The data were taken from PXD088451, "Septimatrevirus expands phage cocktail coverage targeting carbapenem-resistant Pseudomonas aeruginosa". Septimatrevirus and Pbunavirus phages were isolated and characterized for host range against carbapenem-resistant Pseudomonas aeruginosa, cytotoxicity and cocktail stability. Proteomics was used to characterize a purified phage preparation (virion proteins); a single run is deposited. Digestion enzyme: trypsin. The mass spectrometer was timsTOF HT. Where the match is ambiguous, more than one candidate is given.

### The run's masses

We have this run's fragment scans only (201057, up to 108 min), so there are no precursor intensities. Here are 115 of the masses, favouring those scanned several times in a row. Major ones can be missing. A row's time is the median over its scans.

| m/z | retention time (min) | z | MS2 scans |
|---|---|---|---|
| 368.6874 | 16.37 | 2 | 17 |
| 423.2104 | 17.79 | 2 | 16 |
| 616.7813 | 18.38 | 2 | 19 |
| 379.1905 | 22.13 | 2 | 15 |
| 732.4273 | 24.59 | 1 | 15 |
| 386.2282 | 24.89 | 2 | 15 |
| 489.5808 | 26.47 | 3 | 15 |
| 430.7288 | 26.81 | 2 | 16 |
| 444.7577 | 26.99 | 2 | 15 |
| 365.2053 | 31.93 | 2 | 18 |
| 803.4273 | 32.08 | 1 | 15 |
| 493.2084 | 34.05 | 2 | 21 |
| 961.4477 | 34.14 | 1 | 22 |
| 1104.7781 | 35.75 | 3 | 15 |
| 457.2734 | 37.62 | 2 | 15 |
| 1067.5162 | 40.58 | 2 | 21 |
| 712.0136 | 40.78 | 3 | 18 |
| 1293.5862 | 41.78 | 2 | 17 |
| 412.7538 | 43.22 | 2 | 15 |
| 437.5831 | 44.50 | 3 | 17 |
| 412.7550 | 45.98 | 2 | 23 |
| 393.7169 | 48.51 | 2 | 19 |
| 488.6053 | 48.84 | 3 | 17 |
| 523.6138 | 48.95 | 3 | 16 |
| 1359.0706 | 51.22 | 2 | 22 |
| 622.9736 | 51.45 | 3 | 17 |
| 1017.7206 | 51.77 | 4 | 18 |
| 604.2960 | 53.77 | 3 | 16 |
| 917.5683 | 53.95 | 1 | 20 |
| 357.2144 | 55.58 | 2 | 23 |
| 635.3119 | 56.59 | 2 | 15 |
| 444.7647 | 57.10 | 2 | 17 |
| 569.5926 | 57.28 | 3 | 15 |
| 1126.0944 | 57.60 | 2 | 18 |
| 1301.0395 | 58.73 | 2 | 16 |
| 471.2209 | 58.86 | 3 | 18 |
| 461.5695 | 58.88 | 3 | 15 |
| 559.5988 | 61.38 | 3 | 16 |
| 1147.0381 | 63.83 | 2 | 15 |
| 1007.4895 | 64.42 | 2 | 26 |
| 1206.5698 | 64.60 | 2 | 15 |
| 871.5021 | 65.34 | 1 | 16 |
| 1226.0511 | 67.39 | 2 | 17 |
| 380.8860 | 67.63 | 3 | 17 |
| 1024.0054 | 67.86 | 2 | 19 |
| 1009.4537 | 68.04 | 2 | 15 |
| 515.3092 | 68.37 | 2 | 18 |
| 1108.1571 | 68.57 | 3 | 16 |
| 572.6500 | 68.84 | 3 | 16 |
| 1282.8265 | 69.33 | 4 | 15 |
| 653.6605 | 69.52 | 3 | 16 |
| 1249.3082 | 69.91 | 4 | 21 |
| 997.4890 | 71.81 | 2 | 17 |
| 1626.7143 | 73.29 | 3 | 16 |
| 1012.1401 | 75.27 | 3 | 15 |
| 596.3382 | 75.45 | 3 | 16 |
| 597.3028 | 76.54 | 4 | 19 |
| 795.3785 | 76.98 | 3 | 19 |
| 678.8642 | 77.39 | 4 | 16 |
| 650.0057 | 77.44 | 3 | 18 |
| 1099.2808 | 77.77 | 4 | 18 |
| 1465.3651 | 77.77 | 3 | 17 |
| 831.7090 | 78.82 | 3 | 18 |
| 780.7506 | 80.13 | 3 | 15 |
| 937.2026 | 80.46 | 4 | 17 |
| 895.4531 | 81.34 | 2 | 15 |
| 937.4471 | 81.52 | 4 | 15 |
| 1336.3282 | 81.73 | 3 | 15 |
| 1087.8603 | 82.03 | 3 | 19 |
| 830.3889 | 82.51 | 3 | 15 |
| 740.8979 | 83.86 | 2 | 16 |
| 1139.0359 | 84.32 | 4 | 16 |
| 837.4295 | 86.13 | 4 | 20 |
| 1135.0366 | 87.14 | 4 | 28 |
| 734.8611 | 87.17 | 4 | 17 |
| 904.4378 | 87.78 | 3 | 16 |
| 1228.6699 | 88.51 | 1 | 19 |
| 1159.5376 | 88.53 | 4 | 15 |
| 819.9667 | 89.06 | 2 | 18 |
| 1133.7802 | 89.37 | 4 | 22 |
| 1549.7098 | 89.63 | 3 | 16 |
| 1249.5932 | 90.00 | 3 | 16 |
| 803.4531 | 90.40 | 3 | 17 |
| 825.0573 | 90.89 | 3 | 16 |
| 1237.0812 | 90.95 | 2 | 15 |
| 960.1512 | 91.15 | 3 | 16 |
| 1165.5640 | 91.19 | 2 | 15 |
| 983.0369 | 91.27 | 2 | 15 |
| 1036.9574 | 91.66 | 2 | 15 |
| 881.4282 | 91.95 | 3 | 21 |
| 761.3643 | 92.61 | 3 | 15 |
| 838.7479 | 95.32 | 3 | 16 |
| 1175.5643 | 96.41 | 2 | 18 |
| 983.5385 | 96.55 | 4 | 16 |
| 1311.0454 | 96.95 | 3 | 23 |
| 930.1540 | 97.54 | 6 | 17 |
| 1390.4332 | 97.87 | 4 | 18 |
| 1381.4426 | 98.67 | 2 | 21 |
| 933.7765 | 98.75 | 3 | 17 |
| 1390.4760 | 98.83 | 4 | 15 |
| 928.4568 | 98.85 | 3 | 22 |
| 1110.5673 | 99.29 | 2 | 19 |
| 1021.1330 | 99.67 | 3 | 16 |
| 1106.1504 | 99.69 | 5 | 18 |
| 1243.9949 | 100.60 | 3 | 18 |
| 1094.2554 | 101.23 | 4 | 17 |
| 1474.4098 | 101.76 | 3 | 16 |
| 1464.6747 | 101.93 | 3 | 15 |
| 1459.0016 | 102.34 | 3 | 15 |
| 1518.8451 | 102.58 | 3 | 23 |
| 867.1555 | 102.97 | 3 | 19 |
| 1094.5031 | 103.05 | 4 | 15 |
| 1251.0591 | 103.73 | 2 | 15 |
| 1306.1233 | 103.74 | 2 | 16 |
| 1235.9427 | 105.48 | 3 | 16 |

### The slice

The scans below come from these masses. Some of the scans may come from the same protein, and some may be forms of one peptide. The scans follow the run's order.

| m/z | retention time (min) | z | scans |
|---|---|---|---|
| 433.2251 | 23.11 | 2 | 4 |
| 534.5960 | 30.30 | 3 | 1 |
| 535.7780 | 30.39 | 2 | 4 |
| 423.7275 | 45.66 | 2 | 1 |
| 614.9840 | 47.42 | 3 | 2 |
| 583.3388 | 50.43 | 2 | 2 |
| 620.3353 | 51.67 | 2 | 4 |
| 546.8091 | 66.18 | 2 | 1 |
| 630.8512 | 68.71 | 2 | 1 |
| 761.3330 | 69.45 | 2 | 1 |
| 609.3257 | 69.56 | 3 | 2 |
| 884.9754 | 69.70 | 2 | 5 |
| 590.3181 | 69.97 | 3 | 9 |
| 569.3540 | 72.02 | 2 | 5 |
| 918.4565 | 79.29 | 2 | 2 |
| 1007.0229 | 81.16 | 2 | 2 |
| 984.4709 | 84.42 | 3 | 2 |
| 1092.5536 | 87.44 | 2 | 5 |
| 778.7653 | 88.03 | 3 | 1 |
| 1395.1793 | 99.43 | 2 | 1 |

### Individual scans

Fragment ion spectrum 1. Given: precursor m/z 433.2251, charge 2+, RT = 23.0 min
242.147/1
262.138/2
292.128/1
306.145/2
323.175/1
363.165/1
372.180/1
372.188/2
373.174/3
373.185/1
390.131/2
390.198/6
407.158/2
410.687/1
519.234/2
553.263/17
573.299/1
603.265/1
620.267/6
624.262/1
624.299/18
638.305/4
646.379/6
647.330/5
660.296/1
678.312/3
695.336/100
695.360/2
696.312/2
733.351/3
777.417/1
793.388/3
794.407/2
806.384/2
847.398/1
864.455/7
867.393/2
Labelled peaks: 242.147 (b3); 262.138 (y2); 292.128 (int(YQ)); 306.145 (int(AAY)); 363.165 (int(AYQ)); 372.188 (y3-H2O); 373.174 (y3-NH3); 390.198 (y3); 407.158 (int(YQD)); 553.263 (y4); 624.299 (y5); 678.312 (y6-NH3); 695.336 (y6); 794.407 (y7)
Peptide call: AVAAYQDK
Confidence: 99%
Could also be: nothing close

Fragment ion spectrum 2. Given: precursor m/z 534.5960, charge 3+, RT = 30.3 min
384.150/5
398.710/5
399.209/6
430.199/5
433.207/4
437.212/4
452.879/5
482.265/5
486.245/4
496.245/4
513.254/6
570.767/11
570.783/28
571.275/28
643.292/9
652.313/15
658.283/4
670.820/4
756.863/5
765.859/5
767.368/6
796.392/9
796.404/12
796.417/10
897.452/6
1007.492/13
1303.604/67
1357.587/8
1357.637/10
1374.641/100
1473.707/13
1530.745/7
Labelled peaks: 398.710 (y7^2+); 437.212 (int(TPTH)); 513.254 (y9^2+); 570.767 (y10^2+); 571.275 (b11^2+); 643.292 (y11-H2O^2+); 652.313 (y11^2+); 756.863 (y14-H2O^2+); 765.859 (y14^2+); 796.404 (y7); 897.452 (y8); 1007.492 (y9-H2O); 1303.604 (y11); 1357.637 (y12-NH3); 1374.641 (y12); 1473.707 (y13); 1530.745 (y14)
Peptide call: AGVAYDQTPTHNATR
Confidence: 99%
Could also be: nothing close

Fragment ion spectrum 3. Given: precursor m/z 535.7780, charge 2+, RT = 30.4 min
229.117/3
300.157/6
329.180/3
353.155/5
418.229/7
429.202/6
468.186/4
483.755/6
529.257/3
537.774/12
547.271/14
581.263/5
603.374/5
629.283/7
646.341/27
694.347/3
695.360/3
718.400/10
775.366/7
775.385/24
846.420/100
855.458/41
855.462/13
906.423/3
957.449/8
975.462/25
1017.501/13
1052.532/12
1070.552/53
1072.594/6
Labelled peaks: 353.155 (b3); 468.186 (b4); 483.755 (y8-NH3^2+); 581.263 (b5); 603.374 (y5); 694.347 (b6); 718.400 (y6); 855.458 (y7); 906.423 (b8-H2O); 1070.552 (precursor)
Peptide call: SQHDLLTEK
Confidence: 90%
Could also be: nothing close

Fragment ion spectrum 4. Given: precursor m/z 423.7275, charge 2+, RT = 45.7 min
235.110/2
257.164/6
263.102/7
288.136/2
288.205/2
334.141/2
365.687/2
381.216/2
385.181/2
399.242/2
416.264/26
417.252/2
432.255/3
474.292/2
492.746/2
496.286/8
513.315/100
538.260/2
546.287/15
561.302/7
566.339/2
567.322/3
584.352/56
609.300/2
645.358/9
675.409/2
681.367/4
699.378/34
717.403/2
Labelled peaks: 235.110 (a2); 257.164 (y5^2+); 263.102 (b2); 288.205 (y2); 334.141 (b3); 399.242 (y4-NH3); 416.264 (y4); 496.286 (y5-NH3); 513.315 (y5); 567.322 (y6-NH3); 584.352 (y6); 681.367 (y7-H2O); 699.378 (y7)
Peptide call: FDAPGALR
Confidence: 99%
Could also be: nothing close

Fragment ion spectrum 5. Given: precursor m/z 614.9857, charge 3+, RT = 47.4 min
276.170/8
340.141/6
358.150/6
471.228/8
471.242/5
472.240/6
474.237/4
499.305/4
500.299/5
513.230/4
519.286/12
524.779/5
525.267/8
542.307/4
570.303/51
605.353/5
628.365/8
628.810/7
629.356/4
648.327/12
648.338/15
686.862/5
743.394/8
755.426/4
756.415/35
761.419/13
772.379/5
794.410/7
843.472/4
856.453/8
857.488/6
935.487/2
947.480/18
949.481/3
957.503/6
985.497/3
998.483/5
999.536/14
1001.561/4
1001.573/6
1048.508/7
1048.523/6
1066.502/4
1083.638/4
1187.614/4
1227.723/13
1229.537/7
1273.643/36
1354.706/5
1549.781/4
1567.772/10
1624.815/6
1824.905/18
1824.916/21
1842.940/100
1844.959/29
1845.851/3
Labelled peaks: 276.170 (y2); 340.141 (b3-H2O); 358.150 (b3); 471.228 (b4); 474.237 (y8^2+); 513.230 (int(PQTGE)); 519.286 (y4); 542.307 (a5); 570.303 (b5); 628.810 (y11-NH3^2+); 648.327 (y5); 686.862 (y12^2+); 743.394 (y13^2+); 761.419 (y6); 935.487 (b9-H2O); 947.480 (y8); 1048.523 (y9); 1273.643 (y11); 1354.706 (y12-H2O); 1549.781 (b14-H2O); 1567.772 (b14); 1842.940 (precursor)
Peptide call: HGYLVPQTGELEKDTR
Confidence: 99%
Could also be: nothing close

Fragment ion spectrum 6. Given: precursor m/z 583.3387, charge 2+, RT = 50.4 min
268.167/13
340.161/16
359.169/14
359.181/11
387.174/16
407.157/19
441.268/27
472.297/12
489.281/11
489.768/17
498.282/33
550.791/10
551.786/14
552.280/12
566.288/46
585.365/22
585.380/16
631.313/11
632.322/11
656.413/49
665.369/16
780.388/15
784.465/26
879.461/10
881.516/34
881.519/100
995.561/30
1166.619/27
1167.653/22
Labelled peaks: 340.161 (int(NPQ)); 441.268 (y8^2+); 472.297 (y4); 489.281 (y9-H2O^2+); 489.768 (y9-NH3^2+); 498.282 (y9^2+); 585.365 (y5); 656.413 (y6); 784.465 (y7); 881.519 (y8); 995.561 (y9)
Peptide call: AVNPQAITVPR
Confidence: 99%
Could also be: nothing close

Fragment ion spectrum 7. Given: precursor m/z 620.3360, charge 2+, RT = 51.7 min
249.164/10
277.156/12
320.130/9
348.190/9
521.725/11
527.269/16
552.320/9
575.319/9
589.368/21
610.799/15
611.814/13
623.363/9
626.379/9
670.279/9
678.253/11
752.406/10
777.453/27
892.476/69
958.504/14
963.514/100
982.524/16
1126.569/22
Labelled peaks: 249.164 (a2); 277.156 (b2); 348.190 (b3); 589.368 (y5); 611.814 (precursor-NH3^2+); 777.453 (y7); 892.476 (y8); 963.514 (y9); 1126.569 (y10)
Peptide call: LYADTSTLTVR
Confidence: 99%
Could also be: nothing close

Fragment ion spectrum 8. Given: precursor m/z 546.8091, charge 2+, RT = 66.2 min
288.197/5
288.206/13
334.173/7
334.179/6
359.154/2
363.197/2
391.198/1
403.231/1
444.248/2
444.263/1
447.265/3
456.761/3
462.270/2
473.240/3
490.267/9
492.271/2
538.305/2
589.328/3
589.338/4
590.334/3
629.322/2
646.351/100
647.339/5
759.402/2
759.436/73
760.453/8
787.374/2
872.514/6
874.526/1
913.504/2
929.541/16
Labelled peaks: 288.206 (y2); 334.179 (b3); 359.154 (int(GVSD)); 403.231 (y3); 447.265 (b4); 456.761 (y9-NH3^2+); 473.240 (y4-NH3); 490.267 (y4); 589.328 (y5); 629.322 (y6-NH3); 646.351 (y6); 759.436 (y7); 872.514 (y8); 929.541 (y9)
Peptide call: YGILGVSDIR
Confidence: 99%
Could also be: nothing close

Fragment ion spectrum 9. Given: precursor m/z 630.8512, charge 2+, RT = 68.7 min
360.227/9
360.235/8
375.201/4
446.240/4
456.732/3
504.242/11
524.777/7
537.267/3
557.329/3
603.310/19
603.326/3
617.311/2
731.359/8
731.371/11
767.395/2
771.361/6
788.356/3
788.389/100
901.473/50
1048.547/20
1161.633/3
Labelled peaks: 360.227 (b3); 375.201 (y3); 446.240 (int(FLGQ)); 504.242 (y4); 524.777 (y9^2+); 603.310 (y5); 731.371 (y6); 771.361 (y7-NH3); 788.389 (y7); 901.473 (y8); 1048.547 (y9); 1161.633 (y10)
Peptide call: VLFLGQVEEAR
Confidence: 99%
Could also be: nothing close

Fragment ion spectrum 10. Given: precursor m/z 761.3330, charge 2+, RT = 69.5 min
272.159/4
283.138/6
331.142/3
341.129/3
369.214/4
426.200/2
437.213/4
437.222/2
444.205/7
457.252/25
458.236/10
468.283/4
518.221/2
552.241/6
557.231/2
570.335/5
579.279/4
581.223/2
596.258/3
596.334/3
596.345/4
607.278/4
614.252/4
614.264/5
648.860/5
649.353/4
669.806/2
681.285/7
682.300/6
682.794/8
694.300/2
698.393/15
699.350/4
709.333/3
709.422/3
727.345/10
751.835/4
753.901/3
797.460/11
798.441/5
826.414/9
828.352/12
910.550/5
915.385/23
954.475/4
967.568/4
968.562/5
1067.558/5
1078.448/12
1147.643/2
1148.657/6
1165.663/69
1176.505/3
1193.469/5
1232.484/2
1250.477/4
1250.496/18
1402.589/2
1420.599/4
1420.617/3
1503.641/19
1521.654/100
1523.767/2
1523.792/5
Labelled peaks: 272.159 (b3); 426.200 (b5-H2O); 437.213 (y3); 444.205 (b5); 552.241 (y4); 579.279 (a6); 607.278 (b6); 681.285 (y5); 682.300 (y11^2+); 694.300 (b7); 828.352 (y6); 915.385 (y7); 1078.448 (y8); 1193.469 (y9); 1232.484 (y10-H2O); 1250.496 (y10); 1402.589 (y12-H2O); 1420.599 (y12); 1521.654 (precursor)
Peptide call: TGIGDYSFEDFDR
Confidence: 99%
Could also be: nothing close

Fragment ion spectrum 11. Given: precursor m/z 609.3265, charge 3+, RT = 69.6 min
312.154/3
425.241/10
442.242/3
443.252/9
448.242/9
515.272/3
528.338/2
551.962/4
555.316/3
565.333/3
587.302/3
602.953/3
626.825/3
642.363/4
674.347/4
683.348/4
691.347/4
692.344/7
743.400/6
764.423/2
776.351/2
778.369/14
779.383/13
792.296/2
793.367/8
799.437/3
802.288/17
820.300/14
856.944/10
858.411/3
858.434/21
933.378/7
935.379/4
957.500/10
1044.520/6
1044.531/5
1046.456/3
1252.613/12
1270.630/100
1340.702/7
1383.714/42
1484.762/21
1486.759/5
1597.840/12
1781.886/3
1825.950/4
Labelled peaks: 425.241 (b4-H2O); 442.242 (y3); 443.252 (b4); 555.316 (y4); 587.302 (y10^2+); 642.363 (y5); 683.348 (y12-H2O^2+); 743.400 (y6); 764.423 (b7-H2O); 799.437 (y14^2+); 856.944 (y15^2+); 858.434 (y7); 957.500 (y8); 1044.531 (y9); 1252.613 (y11-H2O); 1270.630 (y11); 1383.714 (y12); 1484.762 (y13); 1597.840 (y14); 1825.950 (precursor)
Peptide call: LDITLPESVDTSITH(cam)K
Confidence: 65%
Could also be: LDITLPESVDTSITHK(cam) [10%]
The doubt is over which residue is modified.

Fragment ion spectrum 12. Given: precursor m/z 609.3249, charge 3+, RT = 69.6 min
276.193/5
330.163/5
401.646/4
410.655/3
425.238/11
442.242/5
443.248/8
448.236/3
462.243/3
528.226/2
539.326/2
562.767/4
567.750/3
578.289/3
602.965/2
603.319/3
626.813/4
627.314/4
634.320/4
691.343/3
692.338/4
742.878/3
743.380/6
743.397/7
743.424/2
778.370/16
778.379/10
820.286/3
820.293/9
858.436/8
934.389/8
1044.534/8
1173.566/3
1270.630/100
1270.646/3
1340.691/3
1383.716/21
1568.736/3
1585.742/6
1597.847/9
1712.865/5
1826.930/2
Labelled peaks: 425.238 (b4-H2O); 442.242 (y3); 443.248 (b4); 578.289 (y10-H2O^2+); 603.319 (precursor-H2O^3+); 626.813 (y11-H2O^2+); 627.314 (y11-NH3^2+); 742.878 (y13^2+); 743.397 (y6); 858.436 (y7); 1044.534 (y9); 1173.566 (y10); 1270.630 (y11); 1383.716 (y12); 1597.847 (y14); 1712.865 (y15)
Peptide call: LDITLPESVDTSITH(cam)K
Confidence: 65%
Could also be: LDITLPESVDTSITHK(cam) [10%]
The doubt is over which residue is modified.

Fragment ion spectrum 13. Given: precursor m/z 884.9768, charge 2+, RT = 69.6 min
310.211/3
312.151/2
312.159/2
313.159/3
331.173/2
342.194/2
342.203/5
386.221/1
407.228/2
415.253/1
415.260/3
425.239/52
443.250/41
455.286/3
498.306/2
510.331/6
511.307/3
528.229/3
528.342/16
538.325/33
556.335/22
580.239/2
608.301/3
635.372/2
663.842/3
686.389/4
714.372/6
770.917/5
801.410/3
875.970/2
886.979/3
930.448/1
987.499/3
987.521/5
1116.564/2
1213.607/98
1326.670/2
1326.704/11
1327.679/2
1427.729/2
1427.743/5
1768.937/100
Labelled peaks: 342.203 (b3); 425.239 (b4-H2O); 443.250 (b4); 498.306 (y4); 528.229 (int(PESVD)); 528.342 (a5); 538.325 (b5-H2O); 556.335 (b5); 635.372 (b6-H2O); 663.842 (y12^2+); 686.389 (y6); 714.372 (y13^2+); 770.917 (y14^2+); 801.410 (y7); 875.970 (precursor-H2O^2+); 987.521 (y9); 1116.564 (y10); 1213.607 (y11); 1326.704 (y12); 1427.743 (y13); 1768.937 (precursor)
Peptide call: LDITLPESVDTSITHK
Confidence: 99%
Could also be: nothing close

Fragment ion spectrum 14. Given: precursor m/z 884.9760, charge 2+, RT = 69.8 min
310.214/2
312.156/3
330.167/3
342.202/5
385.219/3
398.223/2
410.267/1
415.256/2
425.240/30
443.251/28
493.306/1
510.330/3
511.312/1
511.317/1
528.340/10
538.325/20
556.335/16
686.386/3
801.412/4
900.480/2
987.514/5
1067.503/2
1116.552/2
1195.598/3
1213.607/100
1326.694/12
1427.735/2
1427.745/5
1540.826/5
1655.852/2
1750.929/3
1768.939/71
The same precursor as scan 13 and at about the same time. Shared peaks include that scan's b5, y6, y7, y9, y10, y11, y12 and y13.
Labelled peaks: 312.156 (int(DIT-H2O)); 330.167 (int(DIT)); 342.202 (b3); 385.219 (y3); 415.256 (a4); 425.240 (b4-H2O); 443.251 (b4); 528.340 (a5); 538.325 (b5-H2O); 556.335 (b5); 686.386 (y6); 801.412 (y7); 900.480 (y8); 987.514 (y9); 1116.552 (y10); 1195.598 (y11-H2O); 1213.607 (y11); 1326.694 (y12); 1427.735 (y13); 1540.826 (y14); 1655.852 (y15); 1768.939 (precursor)
Peptide call: LDITLPESVDTSITHK
Confidence: 99%
Could also be: nothing close

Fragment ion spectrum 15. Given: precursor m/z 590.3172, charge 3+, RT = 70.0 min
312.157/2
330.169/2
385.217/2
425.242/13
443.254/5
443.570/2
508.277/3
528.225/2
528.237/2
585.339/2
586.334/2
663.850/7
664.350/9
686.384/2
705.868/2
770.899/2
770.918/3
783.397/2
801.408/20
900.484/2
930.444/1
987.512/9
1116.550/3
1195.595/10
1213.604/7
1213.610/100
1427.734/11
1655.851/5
The same neutral mass as scan 14, at another charge and at about the same time. The peaks in common include scan 14's y6, y7, y8, y9, y10, y11, y13 and y15.
Labelled peaks: 312.157 (int(DIT-H2O)); 330.169 (int(DIT)); 385.217 (y3); 425.242 (b4-H2O); 443.254 (b4); 585.339 (y5); 663.850 (y12^2+); 664.350 (y12^2+ isotope); 686.384 (y6); 705.868 (y13-NH3^2+); 770.918 (y14^2+); 783.397 (y7-H2O); 801.408 (y7); 900.484 (y8); 987.512 (y9); 1116.550 (y10); 1195.595 (y11-H2O); 1213.604 (y11); 1427.734 (y13); 1655.851 (y15)
Peptide call: LDITLPESVDTSITHK
Confidence: 99%
Could also be: nothing close

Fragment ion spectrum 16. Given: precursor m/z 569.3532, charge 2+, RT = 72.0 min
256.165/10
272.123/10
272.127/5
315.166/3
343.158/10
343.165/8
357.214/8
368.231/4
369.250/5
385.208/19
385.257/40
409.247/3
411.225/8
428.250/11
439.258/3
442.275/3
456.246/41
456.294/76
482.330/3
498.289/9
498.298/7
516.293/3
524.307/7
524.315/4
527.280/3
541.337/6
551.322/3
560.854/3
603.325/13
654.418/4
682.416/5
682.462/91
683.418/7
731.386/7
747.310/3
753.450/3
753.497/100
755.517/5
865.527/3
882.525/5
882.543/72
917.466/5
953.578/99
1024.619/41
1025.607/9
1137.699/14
Labelled peaks: 256.165 (b3); 272.123 (int(AAE)); 357.214 (a4); 368.231 (y3-NH3); 369.250 (int(ALLA)); 385.208 (b4); 385.257 (y3); 428.250 (a5); 456.246 (b5); 456.294 (y4); 551.322 (b6-H2O); 654.418 (a7); 682.416 (b7); 682.462 (y6); 753.450 (b8); 753.497 (y7); 882.543 (y8); 953.578 (y9); 1024.619 (y10); 1137.699 (precursor)
Peptide call: IAAEALLAPIR
Confidence: 99%
Could also be: nothing close

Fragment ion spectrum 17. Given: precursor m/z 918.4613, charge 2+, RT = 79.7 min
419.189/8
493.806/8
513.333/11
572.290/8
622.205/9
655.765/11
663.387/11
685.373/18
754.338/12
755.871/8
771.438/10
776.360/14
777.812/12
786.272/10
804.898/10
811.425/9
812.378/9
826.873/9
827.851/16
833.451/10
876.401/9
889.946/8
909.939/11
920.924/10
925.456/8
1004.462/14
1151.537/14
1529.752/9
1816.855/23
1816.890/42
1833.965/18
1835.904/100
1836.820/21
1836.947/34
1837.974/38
Labelled peaks: 419.189 (y3); 572.290 (b5); 685.373 (b6); 876.401 (y7); 909.939 (precursor-NH3^2+); 1004.462 (y8); 1151.537 (y9); 1835.904 (precursor)
Peptide call: VELETLFQTDQLEDR
Confidence: 90%
Could also be: nothing close

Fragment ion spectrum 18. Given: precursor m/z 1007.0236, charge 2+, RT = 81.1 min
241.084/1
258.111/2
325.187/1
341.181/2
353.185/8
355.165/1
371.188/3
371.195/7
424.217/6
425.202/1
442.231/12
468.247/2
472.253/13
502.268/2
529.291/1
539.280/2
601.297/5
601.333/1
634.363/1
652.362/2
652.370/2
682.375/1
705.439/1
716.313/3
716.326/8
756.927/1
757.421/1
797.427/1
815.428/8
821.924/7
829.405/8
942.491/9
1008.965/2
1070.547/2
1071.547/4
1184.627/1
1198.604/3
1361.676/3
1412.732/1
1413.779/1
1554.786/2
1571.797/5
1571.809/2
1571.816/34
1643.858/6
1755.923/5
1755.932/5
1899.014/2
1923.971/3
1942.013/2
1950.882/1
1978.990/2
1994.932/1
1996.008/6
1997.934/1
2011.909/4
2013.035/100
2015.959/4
Labelled peaks: 241.084 (b2-NH3); 258.111 (b2); 353.185 (b3-H2O); 371.195 (b3); 424.217 (b4-H2O); 425.202 (b4-NH3); 442.231 (b4); 472.253 (y4); 502.268 (int(PLYQ)); 539.280 (b5); 601.297 (y5); 634.363 (b6-H2O); 652.370 (b6); 716.326 (y6); 797.427 (b7-H2O); 815.428 (b7); 821.924 (y14^2+); 829.405 (y7); 942.491 (y8); 1070.547 (y9); 1071.547 (b9); 1184.627 (b10); 1198.604 (y10); 1361.676 (y11); 1412.732 (b12); 1554.786 (y13-NH3); 1571.809 (y13); 1755.932 (y15); 2013.035 (precursor)
Peptide call: EQLAPLYQQLLDEPEAR
Confidence: 99%
Could also be: nothing close

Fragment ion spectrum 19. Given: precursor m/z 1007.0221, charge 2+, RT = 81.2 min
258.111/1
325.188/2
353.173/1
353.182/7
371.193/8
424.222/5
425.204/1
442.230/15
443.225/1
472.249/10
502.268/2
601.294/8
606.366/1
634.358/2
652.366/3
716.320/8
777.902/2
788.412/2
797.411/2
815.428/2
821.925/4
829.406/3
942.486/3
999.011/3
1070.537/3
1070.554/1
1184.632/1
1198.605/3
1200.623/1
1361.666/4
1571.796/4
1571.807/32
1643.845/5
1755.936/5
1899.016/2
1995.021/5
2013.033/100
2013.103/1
Same precursor as scan 18 and at about the same time. The peaks in common include scan 18's y7, y8, y9, y10, y11, y13, y14^2+ and y15.
Labelled peaks: 258.111 (b2); 353.182 (b3-H2O); 371.193 (b3); 424.222 (b4-H2O); 425.204 (b4-NH3); 442.230 (b4); 472.249 (y4); 502.268 (int(PLYQ)); 601.294 (y5); 634.358 (b6-H2O); 652.366 (b6); 716.320 (y6); 777.902 (y13-NH3^2+); 797.411 (b7-H2O); 815.428 (b7); 821.925 (y14^2+); 829.406 (y7); 942.486 (y8); 1070.554 (y9); 1184.632 (b10); 1198.605 (y10); 1361.666 (y11); 1571.807 (y13); 1755.936 (y15); 2013.033 (precursor)
Peptide call: EQLAPLYQQLLDEPEAR
Confidence: 99%
Could also be: nothing close

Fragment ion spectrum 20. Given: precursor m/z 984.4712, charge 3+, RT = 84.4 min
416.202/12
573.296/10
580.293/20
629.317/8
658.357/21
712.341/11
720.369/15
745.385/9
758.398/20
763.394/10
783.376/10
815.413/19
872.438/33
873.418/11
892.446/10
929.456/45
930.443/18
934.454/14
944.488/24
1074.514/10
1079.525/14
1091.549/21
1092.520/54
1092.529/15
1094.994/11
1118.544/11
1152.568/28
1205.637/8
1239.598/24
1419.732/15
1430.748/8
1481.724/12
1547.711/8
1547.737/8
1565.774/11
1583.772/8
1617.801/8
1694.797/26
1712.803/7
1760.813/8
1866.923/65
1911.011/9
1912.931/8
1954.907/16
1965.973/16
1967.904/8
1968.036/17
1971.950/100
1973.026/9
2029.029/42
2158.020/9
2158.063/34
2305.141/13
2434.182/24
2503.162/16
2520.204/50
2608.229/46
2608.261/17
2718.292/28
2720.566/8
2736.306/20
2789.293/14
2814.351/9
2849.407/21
Labelled peaks: 745.385 (b7-H2O); 758.398 (y6); 763.394 (b7); 815.413 (y7); 872.438 (y8); 892.446 (b8); 929.456 (y9); 1092.520 (y10); 1094.994 (y19^2+); 1239.598 (y11); 1565.774 (b14-H2O); 1583.772 (b14); 1694.797 (b15-H2O); 1712.803 (b15); 1760.813 (y15); 2503.162 (y22)
Peptide call: ATYLNSLEGELQYTEFYGGGQNNNIR
Confidence: 90%
Could also be: nothing close

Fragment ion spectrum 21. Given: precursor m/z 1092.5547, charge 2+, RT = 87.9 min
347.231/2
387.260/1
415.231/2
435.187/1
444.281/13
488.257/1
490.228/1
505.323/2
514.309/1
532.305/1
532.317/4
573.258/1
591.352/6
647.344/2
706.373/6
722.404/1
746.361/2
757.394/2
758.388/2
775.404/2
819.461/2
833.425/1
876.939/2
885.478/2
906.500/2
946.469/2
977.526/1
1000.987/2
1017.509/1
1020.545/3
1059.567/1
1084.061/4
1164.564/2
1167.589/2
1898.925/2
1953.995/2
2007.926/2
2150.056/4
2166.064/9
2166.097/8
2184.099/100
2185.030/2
Labelled peaks: 347.231 (y3); 415.231 (b4-H2O); 444.281 (y4); 514.309 (b5-H2O); 532.317 (b5); 591.352 (y5); 647.344 (b6); 706.373 (y6); 757.394 (b7-H2O); 758.388 (b7-NH3); 775.404 (b7); 819.461 (y7); 906.500 (y8); 946.469 (b9); 1017.509 (b10); 1020.545 (y9); 1084.061 (precursor-NH3^2+); 1164.564 (b11); 1898.925 (y17); 2184.099 (precursor)
Peptide call: LATFVDQGNAFNSLDFPSIK
Confidence: 99%
Could also be: nothing close

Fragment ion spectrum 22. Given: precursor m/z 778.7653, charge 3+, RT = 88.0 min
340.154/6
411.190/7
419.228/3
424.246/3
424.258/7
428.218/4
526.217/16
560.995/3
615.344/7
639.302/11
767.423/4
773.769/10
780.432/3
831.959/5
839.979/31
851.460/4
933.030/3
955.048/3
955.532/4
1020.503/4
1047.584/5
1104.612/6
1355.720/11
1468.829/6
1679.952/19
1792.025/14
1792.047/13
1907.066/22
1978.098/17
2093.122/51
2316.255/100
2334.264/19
Labelled peaks: 340.154 (b3-NH3); 411.190 (b4-NH3); 419.228 (y4); 428.218 (b4); 526.217 (b5-NH3); 615.344 (y6); 639.302 (b6-NH3); 839.979 (y16^2+); 851.460 (b16-H2O^2+); 1355.720 (y13); 1468.829 (y14); 1792.025 (y17); 1907.066 (y18); 1978.098 (y19); 2093.122 (y20); 2334.264 (precursor)
Peptide call: QIDADLPLLIIGGERDPVSQGK
Confidence: 90%
Could also be: nothing close

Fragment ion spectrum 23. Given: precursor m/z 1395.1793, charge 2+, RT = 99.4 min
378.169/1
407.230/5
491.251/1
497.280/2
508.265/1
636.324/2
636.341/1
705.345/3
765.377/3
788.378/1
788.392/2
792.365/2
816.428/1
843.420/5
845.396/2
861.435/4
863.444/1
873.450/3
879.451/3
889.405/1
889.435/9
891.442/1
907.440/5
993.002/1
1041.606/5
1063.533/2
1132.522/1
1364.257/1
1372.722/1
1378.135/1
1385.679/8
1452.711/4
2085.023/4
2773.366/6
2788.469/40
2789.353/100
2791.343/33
Labelled peaks: no ion series assigned
Peptide call: unknown

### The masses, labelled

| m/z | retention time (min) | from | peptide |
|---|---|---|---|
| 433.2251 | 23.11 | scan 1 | AVAAYQDK |
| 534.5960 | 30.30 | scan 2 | AGVAYDQTPTHNATR |
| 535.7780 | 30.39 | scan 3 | SQHDLLTEK |
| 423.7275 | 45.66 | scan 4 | FDAPGALR |
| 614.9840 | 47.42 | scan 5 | HGYLVPQTGELEKDTR |
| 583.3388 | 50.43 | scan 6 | AVNPQAITVPR |
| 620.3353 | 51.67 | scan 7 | LYADTSTLTVR |
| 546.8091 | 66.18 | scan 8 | YGILGVSDIR |
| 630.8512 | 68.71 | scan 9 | VLFLGQVEEAR |
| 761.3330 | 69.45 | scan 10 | TGIGDYSFEDFDR |
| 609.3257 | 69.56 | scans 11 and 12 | LDITLPESVDTSITH(cam)K (uncertain) |
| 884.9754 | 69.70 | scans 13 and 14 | LDITLPESVDTSITHK |
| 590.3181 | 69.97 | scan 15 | LDITLPESVDTSITHK |
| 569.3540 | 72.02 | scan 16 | IAAEALLAPIR |
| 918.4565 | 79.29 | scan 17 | VELETLFQTDQLEDR |
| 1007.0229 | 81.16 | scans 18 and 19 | EQLAPLYQQLLDEPEAR |
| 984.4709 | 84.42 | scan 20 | ATYLNSLEGELQYTEFYGGGQNNNIR |
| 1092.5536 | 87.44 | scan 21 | LATFVDQGNAFNSLDFPSIK |
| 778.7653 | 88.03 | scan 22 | QIDADLPLLIIGGERDPVSQGK |
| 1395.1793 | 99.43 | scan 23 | unassigned |